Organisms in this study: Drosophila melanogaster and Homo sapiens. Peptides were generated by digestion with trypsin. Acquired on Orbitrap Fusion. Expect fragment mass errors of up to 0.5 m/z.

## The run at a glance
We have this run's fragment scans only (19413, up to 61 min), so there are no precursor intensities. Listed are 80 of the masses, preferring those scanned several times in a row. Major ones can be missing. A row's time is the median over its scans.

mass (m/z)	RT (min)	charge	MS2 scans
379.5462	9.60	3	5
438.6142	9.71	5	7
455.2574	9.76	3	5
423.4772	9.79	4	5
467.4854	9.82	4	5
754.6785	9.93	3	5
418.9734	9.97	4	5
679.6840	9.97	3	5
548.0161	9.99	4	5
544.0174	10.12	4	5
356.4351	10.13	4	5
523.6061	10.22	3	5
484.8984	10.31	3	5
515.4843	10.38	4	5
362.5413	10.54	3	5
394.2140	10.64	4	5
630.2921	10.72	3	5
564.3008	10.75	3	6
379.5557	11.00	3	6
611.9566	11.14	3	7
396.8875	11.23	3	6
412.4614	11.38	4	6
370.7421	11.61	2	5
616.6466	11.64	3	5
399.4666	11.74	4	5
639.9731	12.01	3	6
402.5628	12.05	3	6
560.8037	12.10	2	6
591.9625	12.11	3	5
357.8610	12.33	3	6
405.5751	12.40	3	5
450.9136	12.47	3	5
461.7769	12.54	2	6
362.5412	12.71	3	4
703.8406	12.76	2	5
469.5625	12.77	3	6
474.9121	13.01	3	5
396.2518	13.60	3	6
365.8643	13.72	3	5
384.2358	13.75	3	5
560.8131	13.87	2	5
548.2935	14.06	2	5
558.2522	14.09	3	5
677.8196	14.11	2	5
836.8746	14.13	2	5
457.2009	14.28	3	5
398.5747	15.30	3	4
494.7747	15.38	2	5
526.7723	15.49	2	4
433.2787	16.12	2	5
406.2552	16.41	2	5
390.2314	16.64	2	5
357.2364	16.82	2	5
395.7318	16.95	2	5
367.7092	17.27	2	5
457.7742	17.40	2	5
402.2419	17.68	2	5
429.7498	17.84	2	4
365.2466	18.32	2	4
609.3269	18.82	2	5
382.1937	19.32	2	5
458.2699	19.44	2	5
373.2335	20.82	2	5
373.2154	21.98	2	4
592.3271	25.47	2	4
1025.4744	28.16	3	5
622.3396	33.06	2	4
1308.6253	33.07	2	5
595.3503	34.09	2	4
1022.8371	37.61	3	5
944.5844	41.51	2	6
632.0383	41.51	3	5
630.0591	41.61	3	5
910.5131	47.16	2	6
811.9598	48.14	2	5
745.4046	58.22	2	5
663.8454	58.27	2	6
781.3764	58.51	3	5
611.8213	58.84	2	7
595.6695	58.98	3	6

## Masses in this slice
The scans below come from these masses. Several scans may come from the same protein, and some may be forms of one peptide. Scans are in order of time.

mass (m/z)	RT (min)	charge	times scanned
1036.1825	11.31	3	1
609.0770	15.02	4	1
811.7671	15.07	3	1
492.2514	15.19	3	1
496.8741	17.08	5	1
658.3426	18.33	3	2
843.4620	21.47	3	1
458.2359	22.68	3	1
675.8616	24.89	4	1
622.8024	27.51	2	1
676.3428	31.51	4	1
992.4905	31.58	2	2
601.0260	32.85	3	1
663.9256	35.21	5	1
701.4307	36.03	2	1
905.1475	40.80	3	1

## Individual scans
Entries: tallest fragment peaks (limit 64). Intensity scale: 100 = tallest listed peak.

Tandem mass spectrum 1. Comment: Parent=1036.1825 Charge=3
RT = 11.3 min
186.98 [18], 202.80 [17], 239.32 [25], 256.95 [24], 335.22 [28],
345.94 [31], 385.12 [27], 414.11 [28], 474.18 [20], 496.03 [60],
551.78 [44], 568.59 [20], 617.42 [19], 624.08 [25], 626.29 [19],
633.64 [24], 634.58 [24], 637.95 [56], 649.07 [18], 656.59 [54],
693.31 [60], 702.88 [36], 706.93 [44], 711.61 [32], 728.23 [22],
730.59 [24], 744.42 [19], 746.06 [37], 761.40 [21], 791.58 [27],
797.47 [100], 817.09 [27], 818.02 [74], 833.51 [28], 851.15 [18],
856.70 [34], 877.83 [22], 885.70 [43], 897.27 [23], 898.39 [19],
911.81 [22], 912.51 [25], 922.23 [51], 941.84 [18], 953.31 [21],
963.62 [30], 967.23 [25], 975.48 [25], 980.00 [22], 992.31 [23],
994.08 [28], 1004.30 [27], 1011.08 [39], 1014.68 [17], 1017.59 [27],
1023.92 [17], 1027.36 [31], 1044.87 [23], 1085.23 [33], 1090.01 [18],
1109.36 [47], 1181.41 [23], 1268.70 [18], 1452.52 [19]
Possible peptides: none found

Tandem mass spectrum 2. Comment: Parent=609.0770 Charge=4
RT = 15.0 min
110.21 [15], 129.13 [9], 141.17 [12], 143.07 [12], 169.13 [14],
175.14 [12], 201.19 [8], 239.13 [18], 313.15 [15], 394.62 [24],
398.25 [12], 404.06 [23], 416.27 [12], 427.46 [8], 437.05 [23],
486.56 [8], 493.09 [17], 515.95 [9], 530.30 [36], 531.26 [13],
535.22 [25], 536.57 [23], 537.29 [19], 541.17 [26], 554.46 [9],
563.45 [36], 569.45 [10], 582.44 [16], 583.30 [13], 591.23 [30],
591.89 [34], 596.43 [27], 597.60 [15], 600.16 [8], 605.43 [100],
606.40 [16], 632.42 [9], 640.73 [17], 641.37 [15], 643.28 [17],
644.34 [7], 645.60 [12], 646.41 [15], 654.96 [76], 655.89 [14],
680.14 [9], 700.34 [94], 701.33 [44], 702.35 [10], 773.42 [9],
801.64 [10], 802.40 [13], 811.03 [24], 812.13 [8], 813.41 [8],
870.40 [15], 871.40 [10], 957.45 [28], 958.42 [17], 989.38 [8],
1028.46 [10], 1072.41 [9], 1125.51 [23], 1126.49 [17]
Possible peptides:
* HTAQVAAHQQHVPASGIGLNLQR, very high, 99%
Protein: Zinc finger protein squeeze (sqz, Q9VDZ3)
Peak annotations: 605.43 = b11(2+), 700.34 = y6, 654.96 = b12(2+), 701.33 = y6 isotope, 530.30 = y4, 563.45 = y11(2+), 591.23 = b6-NH3, 957.45 = y9, 596.43 = b11-H2O(2+), 541.17 = b16(3+), 811.03 = b16(2+), 404.06 = b11(3+), 437.05 = b12(3+), 1125.51 = y11, 537.29 = b5, 239.13 = b2, 643.28 = y5, 958.42 = y9 isotope, 1126.49 = y11 isotope, 493.09 = b14(3+), 870.40 = y8, 531.26 = y4 isotope, 175.14 = y1, 416.27 = y3, 1028.46 = y10, 871.40 = y8 isotope, 1072.41 = b10, 773.42 = b15-H2O(2+), 813.41 = y7, 644.34 = y5 isotope

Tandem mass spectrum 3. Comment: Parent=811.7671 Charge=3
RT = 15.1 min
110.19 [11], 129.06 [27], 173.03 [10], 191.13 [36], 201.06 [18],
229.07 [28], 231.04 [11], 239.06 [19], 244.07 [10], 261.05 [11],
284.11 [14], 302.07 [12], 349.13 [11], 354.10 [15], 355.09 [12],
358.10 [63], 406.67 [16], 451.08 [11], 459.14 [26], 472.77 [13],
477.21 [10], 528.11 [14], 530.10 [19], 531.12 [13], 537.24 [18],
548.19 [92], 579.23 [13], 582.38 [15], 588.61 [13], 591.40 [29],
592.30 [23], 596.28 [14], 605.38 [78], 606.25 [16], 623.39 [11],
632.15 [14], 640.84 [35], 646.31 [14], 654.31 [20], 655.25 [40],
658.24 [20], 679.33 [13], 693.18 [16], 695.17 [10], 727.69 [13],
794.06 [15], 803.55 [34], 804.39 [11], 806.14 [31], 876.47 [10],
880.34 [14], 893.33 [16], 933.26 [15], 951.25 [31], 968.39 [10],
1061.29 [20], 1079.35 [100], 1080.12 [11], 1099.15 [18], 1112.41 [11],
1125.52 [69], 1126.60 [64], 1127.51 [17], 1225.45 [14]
The same neutral mass as scan 2, at another charge and at about the same time. The peaks in common include that scan's b2, b5, b11(2+), b12(2+), y4 and y11.
Possible peptides:
* HTAQVAAHQQHVPASGIGLNLQR, high, 90%
Protein: Zinc finger protein squeeze (sqz, Q9VDZ3)
Peak annotations: 605.38 = b11(2+), 1125.52 = y11, 655.25 = b12(2+), 806.14 = parent-H2O(3+), 239.06 = b2, 530.10 = y4, 537.24 = b5, 596.28 = b11-H2O(2+), 679.33 = b7, 472.77 = b9(2+)

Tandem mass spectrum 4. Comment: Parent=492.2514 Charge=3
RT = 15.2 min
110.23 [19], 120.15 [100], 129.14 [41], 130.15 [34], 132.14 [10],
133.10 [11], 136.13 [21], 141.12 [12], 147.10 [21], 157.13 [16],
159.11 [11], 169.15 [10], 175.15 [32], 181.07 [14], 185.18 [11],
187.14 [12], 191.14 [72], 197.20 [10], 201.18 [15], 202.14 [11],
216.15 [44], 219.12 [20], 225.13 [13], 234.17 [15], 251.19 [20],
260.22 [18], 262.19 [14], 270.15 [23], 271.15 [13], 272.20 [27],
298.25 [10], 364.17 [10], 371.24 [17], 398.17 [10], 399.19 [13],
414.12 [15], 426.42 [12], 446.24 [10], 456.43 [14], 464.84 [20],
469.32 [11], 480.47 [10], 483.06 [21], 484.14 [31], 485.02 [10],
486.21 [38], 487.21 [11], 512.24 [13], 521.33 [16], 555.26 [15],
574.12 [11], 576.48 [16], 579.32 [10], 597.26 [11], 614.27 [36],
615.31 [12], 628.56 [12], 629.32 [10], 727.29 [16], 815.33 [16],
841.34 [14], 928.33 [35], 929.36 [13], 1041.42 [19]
Possible peptides:
* AFSQLSNLQSHSR, very high, 99%
Protein: Zinc finger protein squeeze (sqz, Q9VDZ3) (or a close relative)
Peak annotations: 120.15 = F immonium, 191.14 = a2, 486.21 = y4, 614.27 = y5, 928.33 = y8, 175.15 = y1, 464.84 = y8(2+), 219.12 = b2, 1041.42 = y9, 157.13 = y1-H2O, 727.29 = y6, 521.33 = y9(2+), 841.34 = y7, 262.19 = y2, 399.19 = y3, 929.36 = y8 isotope, 615.31 = y5 isotope, 597.26 = y5-NH3, 487.21 = y4 isotope, 364.17 = y6(2+)

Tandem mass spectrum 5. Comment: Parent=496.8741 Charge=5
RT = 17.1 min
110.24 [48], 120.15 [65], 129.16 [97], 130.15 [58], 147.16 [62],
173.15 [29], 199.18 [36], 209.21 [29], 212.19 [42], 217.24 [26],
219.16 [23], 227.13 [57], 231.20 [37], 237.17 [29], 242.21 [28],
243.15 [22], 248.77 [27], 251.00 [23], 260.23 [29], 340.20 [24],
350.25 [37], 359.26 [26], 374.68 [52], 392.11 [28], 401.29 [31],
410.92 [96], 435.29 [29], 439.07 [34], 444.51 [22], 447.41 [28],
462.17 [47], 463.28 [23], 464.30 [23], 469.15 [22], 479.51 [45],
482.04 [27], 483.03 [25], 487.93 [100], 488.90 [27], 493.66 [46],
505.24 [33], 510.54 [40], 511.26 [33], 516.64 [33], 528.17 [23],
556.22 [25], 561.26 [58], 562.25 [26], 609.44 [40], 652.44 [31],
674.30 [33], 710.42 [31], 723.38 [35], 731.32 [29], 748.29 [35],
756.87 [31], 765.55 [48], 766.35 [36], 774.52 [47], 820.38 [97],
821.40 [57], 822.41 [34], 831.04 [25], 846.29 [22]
Possible peptides:
* KDFHAQKHPELESIPNLHVIK, very high, 99%
Protein: Small ribosomal subunit protein eS10B (RpS10b, Q9VWG3)
Peak annotations: 129.16 = y1-H2O, 820.38 = y7, 120.15 = F immonium, 147.16 = y1, 821.40 = y7 isotope, 110.24 = H immonium, 774.52 = b13(2+), 609.44 = y5, 723.38 = y6, 731.32 = b12(2+), 260.23 = y2, 242.21 = y2-H2O, 248.77 = y4(2+), 359.26 = y3, 831.04 = b14(2+), 528.17 = b4

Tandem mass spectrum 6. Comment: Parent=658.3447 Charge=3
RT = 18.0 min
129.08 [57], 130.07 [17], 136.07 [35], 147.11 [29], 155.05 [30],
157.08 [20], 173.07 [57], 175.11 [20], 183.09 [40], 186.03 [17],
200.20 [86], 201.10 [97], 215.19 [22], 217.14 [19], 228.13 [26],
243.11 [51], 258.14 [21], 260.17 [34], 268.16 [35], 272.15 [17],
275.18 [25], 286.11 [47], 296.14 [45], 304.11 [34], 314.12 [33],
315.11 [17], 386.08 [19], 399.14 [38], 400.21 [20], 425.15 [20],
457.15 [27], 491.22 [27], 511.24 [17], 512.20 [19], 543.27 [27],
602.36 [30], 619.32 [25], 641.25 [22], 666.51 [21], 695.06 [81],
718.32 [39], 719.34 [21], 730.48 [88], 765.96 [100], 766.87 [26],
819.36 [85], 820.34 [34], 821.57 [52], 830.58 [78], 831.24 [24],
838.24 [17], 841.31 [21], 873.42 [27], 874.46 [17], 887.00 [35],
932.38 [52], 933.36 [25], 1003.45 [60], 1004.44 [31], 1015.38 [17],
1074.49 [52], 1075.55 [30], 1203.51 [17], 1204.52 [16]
Possible peptides:
* EAIEAAGQEAAITVQSEKK, very high, 99%
Protein: Nucleolar protein 56 (Nop56, Q8IGT5)
Peak annotations: 765.96 = y15(2+), 201.10 = b2, 730.48 = y14(2+), 819.36 = y7, 695.06 = y13(2+), 830.58 = y16(2+), 1003.45 = y9, 129.08 = y1-H2O, 173.07 = a2, 1074.49 = y10, 932.38 = y8, 286.11 = a3, 718.32 = y6, 887.00 = y17(2+), 820.34 = y7 isotope, 314.12 = b3, 1004.44 = y9 isotope, 1075.55 = y10 isotope, 602.36 = y11(2+), 147.11 = y1, 491.22 = y4, 933.36 = y8 isotope, 275.18 = y2, 619.32 = y5, 719.34 = y6 isotope, 666.51 = y12(2+), 425.15 = b4-H2O, 512.20 = b11-H2O(2+), 386.08 = y3-H2O or b8(2+), 511.24 = y15(3+), 1203.51 = y11

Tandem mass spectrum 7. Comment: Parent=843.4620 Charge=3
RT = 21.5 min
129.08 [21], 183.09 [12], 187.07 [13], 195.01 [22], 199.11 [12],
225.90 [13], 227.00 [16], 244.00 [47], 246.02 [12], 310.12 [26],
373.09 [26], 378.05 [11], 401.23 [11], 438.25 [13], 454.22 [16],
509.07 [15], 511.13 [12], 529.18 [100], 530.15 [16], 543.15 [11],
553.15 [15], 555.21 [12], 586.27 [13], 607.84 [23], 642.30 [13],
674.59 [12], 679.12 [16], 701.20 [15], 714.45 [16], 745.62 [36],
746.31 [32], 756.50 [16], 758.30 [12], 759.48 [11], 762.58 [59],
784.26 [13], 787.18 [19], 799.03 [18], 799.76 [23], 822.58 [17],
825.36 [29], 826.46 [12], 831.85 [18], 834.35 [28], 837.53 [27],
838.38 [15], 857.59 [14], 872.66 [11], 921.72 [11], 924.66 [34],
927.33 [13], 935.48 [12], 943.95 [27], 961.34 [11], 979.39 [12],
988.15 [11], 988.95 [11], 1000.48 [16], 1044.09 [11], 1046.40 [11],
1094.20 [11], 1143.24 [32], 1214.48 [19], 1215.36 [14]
Possible peptides:
* DQPLVKPILEAHSSTQAALPPSTK, high, 90%
Protein: Exosome complex component 10 homolog (Rrp6, Q9VFF3)
Peak annotations: 529.18 = y5, 762.58 = y22(3+) or y15(2+), 244.00 = b2, 924.66 = y18(2+), 1143.24 = y22(2+), 837.53 = parent-H2O(3+), 943.95 = b18(2+), 129.08 = y1-H2O, 454.22 = b4, 530.15 = y5 isotope, 1000.48 = b19(2+), 227.00 = b2-NH3, 509.07 = y15(3+), 553.15 = b5, 784.26 = y8, 642.30 = y6, 511.13 = y5-H2O, 758.30 = b14(2+), 988.95 = y19(2+)

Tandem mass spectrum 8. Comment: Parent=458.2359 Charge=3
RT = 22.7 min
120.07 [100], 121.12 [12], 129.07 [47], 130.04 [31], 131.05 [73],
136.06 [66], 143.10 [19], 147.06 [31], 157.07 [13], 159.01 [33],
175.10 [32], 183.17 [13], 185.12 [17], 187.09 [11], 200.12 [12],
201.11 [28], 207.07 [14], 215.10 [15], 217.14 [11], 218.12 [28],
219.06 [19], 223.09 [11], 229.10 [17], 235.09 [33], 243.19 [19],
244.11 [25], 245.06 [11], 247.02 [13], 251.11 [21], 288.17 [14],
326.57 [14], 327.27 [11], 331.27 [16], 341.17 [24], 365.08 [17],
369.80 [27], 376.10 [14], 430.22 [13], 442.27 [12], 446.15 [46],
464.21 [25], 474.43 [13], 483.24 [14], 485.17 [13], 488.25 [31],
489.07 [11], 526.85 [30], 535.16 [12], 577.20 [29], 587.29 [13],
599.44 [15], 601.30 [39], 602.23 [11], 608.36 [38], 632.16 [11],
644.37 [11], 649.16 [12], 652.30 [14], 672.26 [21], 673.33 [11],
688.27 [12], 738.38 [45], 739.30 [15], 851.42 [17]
Possible peptides:
* KTSFANFMDIAK, very high, 99%
Protein: Eukaryotic translation initiation factor 2 subunit 2 (eIF2beta, P41375)
Peak annotations: 120.07 = F immonium, 129.07 = y1-H2O, 446.15 = y4, 159.01 = b3(2+), 147.06 = y1, 577.20 = y5, 201.11 = y2-NH3, 218.12 = y2, 464.21 = b4 or b8(2+), 331.27 = y3, 535.16 = b5, 200.12 = y2-H2O

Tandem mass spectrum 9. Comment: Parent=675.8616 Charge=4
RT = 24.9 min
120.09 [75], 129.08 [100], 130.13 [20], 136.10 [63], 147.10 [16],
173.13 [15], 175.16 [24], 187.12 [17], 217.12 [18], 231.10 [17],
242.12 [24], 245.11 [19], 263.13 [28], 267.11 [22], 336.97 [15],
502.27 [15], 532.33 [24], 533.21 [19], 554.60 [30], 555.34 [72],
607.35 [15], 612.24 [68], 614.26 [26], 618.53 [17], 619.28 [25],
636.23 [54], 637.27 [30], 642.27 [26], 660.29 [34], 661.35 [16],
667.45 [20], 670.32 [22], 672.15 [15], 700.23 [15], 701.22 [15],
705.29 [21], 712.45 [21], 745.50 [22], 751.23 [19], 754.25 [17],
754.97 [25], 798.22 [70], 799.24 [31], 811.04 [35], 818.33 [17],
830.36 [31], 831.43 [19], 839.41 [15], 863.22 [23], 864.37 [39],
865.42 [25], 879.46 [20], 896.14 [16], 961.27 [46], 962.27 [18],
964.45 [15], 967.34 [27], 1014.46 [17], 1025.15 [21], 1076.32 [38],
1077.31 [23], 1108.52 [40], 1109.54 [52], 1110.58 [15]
Possible peptides:
* NYAHQPGAAGLIAGDHLALGLSAVNAAK, very high, 99%
Protein: Zinc finger protein squeeze (sqz, Q9VDZ3)
Peak annotations: 129.08 = y1-H2O, 555.34 = y6-H2O, 136.10 = Y immonium, 1108.52 = y24(2+), 811.04 = y17(2+), 660.29 = y7, 830.36 = y9, 967.34 = b10, 642.27 = y7-H2O, 614.26 = b5, 879.46 = b18(2+), 751.23 = b7-NH3, 831.43 = y9 isotope, 754.25 = y16(2+), 1014.46 = y11, 896.14 = y19(2+), 147.10 = y1, 839.41 = b8, 964.45 = b20(2+), 502.27 = y5

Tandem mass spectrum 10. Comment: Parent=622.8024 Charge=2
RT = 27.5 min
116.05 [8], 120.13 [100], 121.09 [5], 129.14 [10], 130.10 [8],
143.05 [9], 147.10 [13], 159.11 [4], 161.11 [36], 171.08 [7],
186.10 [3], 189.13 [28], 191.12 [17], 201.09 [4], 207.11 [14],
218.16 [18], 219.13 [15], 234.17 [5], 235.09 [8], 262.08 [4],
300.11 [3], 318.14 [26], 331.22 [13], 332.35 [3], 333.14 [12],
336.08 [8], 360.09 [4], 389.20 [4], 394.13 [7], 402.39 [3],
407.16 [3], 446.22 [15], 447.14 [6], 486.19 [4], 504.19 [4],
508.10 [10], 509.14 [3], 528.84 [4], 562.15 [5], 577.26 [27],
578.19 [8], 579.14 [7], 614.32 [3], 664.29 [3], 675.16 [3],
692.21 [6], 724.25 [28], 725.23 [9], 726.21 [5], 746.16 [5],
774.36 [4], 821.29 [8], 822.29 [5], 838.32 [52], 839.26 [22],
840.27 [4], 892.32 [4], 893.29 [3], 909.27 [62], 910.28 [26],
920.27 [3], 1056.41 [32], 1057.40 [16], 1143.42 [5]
Compared with scan 8, this peptide measures about 128.10 Da lighter. The peaks in common include scan 8's y1, y2, y3, y4 and y5. Shifted by that mass: that scan's b5 to 407.16 (b4 here).
Possible peptides:
* TSFANFMDIAK, very high, 99%
Protein: Eukaryotic translation initiation factor 2 subunit 2 (eIF2beta, P41375)
Peak annotations: 120.13 = F immonium, 909.27 = y8, 838.32 = y7, 161.11 = a2, 1056.41 = y9, 189.13 = b2, 724.25 = y6, 577.26 = y5, 318.14 = b3-H2O, 910.28 = y8 isotope, 839.26 = y7 isotope, 218.16 = y2, 1057.40 = y9 isotope, 446.22 = y4, 147.10 = y1, 331.22 = y3, 129.14 = y1-H2O, 725.23 = y6 isotope, 336.08 = b3, 578.19 = y5 isotope, 821.29 = y7-NH3, 171.08 = b2-H2O, 447.14 = y4 isotope, 1143.42 = y10, 528.84 = y9(2+), 892.32 = y8-NH3, 504.19 = b5-NH3, 201.09 = y2-NH3, 389.20 = b4-H2O, 407.16 = b4

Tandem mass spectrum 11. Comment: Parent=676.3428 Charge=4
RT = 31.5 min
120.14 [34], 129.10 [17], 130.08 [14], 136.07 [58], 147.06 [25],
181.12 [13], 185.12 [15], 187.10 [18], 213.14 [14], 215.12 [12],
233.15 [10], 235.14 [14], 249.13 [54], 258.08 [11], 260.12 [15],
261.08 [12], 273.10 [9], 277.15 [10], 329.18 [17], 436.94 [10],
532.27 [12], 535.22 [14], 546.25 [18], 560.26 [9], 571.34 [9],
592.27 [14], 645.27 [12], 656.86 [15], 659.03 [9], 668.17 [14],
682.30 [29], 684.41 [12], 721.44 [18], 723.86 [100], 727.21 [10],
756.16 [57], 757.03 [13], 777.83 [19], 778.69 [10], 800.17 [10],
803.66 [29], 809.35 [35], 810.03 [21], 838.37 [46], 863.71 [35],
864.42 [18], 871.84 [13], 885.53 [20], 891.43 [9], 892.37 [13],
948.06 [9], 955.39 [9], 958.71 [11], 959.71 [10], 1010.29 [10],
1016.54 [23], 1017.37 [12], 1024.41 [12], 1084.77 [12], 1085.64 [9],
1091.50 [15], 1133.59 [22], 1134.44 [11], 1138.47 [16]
Possible peptides:
* LYC(cam)PHDFSQLEEIRDDLPTLLK, very high, 99%
Protein: Exosome complex component 10 homolog (Rrp6, Q9VFF3)
Peak annotations: 723.86 = y18(3+), 136.07 = Y immonium, 756.16 = y19(3+), 249.13 = a2, 809.35 = y20(3+) or b20-H2O(3+), 863.71 = y21(3+), 120.14 = F immonium, 147.06 = y1, 1016.54 = y17(2+), 1133.59 = y19(2+), 885.53 = y15(2+), 777.83 = y13(2+) or b19(3+), 187.10 = y3(2+), 721.44 = y12(2+), 129.10 = y1-H2O, 260.12 = y2, 656.86 = y11(2+), 684.41 = y6, 277.15 = b2, 1010.29 = b16(2+), 571.34 = y5

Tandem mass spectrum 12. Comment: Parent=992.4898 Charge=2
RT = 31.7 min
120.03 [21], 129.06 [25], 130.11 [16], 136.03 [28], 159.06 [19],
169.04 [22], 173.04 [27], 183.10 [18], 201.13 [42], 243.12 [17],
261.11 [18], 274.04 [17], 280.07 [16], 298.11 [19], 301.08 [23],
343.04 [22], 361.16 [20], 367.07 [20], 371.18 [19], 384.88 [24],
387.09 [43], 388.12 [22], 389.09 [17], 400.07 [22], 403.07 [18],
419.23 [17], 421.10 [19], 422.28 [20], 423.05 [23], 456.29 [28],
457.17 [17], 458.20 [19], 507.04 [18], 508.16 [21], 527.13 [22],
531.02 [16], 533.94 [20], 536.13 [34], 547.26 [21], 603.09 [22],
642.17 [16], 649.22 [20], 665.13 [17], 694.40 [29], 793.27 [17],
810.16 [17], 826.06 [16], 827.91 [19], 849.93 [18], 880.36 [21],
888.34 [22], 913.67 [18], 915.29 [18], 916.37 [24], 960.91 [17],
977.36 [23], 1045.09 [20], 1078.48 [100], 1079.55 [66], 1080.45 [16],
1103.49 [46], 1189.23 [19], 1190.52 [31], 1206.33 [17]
Possible peptides:
* IDC(cam)FLEQPTSVFGETLK, very high, 99%
Protein: Nucleolar protein 56 (Nop56, Q8IGT5)
Peak annotations: 1078.48 = y10, 1079.55 = y10 isotope, 201.13 = a2, 536.13 = b4, 694.40 = y6, 129.06 = y1-H2O, 888.34 = b7-H2O, 880.36 = y8, 120.03 = F immonium, 547.26 = y5, 508.16 = a4, 361.16 = y3 or a3, 649.22 = b5, 371.18 = b3-H2O, 243.12 = y2-NH3, 793.27 = y7

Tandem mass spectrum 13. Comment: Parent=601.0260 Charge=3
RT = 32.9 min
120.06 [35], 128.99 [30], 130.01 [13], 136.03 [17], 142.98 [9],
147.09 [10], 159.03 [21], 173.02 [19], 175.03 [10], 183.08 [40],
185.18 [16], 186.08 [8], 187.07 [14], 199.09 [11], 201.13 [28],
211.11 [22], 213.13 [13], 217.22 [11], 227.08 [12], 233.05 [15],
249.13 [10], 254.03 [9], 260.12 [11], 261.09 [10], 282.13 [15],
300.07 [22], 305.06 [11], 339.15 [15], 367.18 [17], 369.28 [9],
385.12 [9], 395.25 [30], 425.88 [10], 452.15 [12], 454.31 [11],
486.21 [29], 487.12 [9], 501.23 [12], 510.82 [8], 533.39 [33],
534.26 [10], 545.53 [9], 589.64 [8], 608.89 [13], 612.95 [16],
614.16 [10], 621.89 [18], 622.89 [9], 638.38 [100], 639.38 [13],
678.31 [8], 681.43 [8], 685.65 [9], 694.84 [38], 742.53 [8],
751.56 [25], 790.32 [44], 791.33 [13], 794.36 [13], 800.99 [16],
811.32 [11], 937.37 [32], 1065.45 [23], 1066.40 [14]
Possible peptides:
* EAVILPIKFPQLFTGK, very high, 99%
Protein: vesicle-fusing ATPase (Vps4, Q9Y162)
Peak annotations: 638.38 = y11(2+), 790.32 = y7, 694.84 = y12(2+), 120.06 = F immonium, 533.39 = y9(2+), 937.37 = y8, 128.99 = y1-H2O, 751.56 = y13(2+), 1065.45 = y9, 300.07 = b3, 173.02 = a2, 800.99 = y14(2+), 1066.40 = y9 isotope, 791.33 = y7 isotope, 452.15 = y4, 305.06 = y3, 147.09 = y1, 385.12 = a4

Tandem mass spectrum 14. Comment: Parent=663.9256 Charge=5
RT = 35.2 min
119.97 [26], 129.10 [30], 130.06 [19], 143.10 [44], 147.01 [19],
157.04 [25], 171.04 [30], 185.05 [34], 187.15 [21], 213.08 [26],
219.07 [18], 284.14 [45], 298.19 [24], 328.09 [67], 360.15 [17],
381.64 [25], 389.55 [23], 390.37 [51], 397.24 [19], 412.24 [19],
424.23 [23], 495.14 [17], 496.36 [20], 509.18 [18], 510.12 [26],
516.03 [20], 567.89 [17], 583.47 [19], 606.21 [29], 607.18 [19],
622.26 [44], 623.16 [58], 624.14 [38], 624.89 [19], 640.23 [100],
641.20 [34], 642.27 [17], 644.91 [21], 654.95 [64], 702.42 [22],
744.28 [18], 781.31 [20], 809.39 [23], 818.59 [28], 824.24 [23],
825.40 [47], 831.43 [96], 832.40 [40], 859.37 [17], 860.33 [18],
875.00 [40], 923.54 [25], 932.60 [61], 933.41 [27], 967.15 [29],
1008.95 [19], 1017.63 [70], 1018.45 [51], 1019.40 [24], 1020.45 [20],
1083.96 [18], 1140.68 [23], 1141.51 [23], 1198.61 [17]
Possible peptides:
* LGLQNNPSPDDMGIDLDELMKEVEHQLHK, very high, 99%
Protein: Uncharacterized protein CG7065 (CG7065, Q7YZA2)
Peak annotations: 640.23 = b6, 831.43 = y21(3+), 1017.63 = y17(2+), 932.60 = y15(2+), 284.14 = y2 or b3, 143.10 = a2, 622.26 = y15(3+) or b6-H2O, 875.00 = y14(2+), 641.20 = b6 isotope, 171.04 = b2, 129.10 = y1-H2O, 818.59 = y13(2+), 923.54 = y15-H2O(2+), 824.24 = b8, 397.24 = y3, 412.24 = b4, 147.01 = y1, 509.18 = b5-NH3

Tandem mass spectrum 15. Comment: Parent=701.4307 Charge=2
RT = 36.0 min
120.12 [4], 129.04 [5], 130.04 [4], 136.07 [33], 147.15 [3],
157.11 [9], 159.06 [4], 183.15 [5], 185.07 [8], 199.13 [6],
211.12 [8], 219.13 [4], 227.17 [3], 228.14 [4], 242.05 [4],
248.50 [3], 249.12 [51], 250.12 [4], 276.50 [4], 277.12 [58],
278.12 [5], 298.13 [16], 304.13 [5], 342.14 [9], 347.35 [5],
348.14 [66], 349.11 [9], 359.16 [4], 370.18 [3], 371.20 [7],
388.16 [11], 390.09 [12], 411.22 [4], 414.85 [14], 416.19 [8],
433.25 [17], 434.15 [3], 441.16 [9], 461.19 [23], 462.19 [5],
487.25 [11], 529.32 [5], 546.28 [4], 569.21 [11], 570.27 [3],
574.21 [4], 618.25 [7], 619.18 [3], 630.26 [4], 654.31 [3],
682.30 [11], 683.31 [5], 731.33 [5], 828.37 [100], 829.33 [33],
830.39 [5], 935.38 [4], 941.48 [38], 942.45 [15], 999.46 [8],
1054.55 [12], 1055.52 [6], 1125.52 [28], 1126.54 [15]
Possible peptides:
* YLAILPLMVQLK, very high, 99%
Protein: Exosome complex component 10 homolog (Rrp6, Q9VFF3)
Peak annotations: 828.37 = y7, 348.14 = b3, 277.12 = b2, 249.12 = a2, 941.48 = y8, 829.33 = y7 isotope, 1125.52 = y10 or b10-NH3, 461.19 = b4, 433.25 = a4, 942.45 = y8 isotope, 414.85 = y7(2+), 1054.55 = y9, 487.25 = y4, 388.16 = y3, 618.25 = y5, 371.20 = y3-NH3, 1055.52 = y9 isotope, 462.19 = b4 isotope, 129.04 = y1-H2O, 731.33 = y6, 546.28 = a5, 574.21 = b5, 242.05 = y2-H2O, 370.18 = y3-H2O, 619.18 = y5 isotope, 147.15 = y1

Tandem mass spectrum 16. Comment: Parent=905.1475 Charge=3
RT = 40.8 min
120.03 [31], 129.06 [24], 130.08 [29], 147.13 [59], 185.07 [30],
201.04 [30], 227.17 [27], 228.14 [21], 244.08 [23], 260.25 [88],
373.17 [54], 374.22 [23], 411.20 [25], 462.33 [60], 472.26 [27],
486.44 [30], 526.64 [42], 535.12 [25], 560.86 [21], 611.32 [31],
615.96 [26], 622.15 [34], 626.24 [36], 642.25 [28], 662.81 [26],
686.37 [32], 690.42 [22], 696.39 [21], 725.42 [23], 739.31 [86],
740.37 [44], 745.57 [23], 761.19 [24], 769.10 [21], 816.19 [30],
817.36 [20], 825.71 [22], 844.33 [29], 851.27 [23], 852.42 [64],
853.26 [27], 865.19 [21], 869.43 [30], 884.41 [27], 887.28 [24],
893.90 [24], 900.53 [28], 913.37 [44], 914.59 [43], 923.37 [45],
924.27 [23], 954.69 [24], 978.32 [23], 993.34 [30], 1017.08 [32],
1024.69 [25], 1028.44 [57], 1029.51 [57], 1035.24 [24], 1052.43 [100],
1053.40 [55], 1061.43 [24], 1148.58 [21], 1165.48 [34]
Possible peptides:
* HLLDFLLAELGTSGSMDGNQQLIIK, very high, 99%
Protein: Eukaryotic translation initiation factor 2 subunit 2 (eIF2beta, P41375)
Peak annotations: 1052.43 = b9, 260.25 = y2, 739.31 = b6, 852.42 = b7, 462.33 = b8(2+), 147.13 = y1, 1028.44 = y9, 1053.40 = b9 isotope, 373.17 = y3, 923.37 = b8, 740.37 = b6 isotope, 913.37 = y8, 526.64 = b9(2+), 626.24 = b5, 1165.48 = b10, 120.03 = F immonium, 486.44 = y4, 130.08 = y1-NH3, 853.26 = b7 isotope, 662.81 = b12(2+), 129.06 = y1-H2O, 725.42 = b14-H2O(2+) or y6-NH3, 924.27 = b8 isotope, 769.10 = b15-H2O(2+)

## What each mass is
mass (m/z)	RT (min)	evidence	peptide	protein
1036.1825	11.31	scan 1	unlabelled	-
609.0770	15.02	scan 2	HTAQVAAHQQHVPASGIGLNLQR	sqz
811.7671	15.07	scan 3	HTAQVAAHQQHVPASGIGLNLQR	sqz
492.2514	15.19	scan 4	AFSQLSNLQSHSR	sqz (or a close relative)
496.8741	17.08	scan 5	KDFHAQKHPELESIPNLHVIK	RpS10b
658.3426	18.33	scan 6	EAIEAAGQEAAITVQSEKK	Nop56
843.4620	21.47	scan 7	DQPLVKPILEAHSSTQAALPPSTK	Rrp6
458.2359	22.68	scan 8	KTSFANFMDIAK	eIF2beta
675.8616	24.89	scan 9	NYAHQPGAAGLIAGDHLALGLSAVNAAK	sqz
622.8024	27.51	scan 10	TSFANFMDIAK	eIF2beta
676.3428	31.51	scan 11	LYC(cam)PHDFSQLEEIRDDLPTLLK	Rrp6
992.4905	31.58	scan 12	IDC(cam)FLEQPTSVFGETLK	Nop56
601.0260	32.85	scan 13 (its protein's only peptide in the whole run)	EAVILPIKFPQLFTGK	Vps4 (rests on one peptide)
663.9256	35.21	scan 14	LGLQNNPSPDDMGIDLDELMKEVEHQLHK	CG7065
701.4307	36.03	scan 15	YLAILPLMVQLK	Rrp6
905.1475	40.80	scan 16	HLLDFLLAELGTSGSMDGNQQLIIK	eIF2beta

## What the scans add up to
- Scans 2, 3, 4 and 9: 3 peptides of Zinc finger protein squeeze (sqz, Q9VDZ3). These scans cover residues 224-236, 308-330 and 504-531 of its 535 residues. 1 of the peptides could also come from a close relative.
- Scans 6 and 12: 2 peptides of Nucleolar protein 56 (Nop56, Q8IGT5). These scans cover residues 383-399 and 424-442 of its 496 residues.
- Scans 7, 11 and 15: 3 peptides of Exosome complex component 10 homolog (Rrp6, Q9VFF3). These scans cover residues 560-583, 589-610 and 672-683 of its 900 residues.
- Scans 8, 10 and 16: 3 peptides of Eukaryotic translation initiation factor 2 subunit 2 (eIF2beta, P41375). These scans cover residues 195-206 and 214-238 of its 312 residues.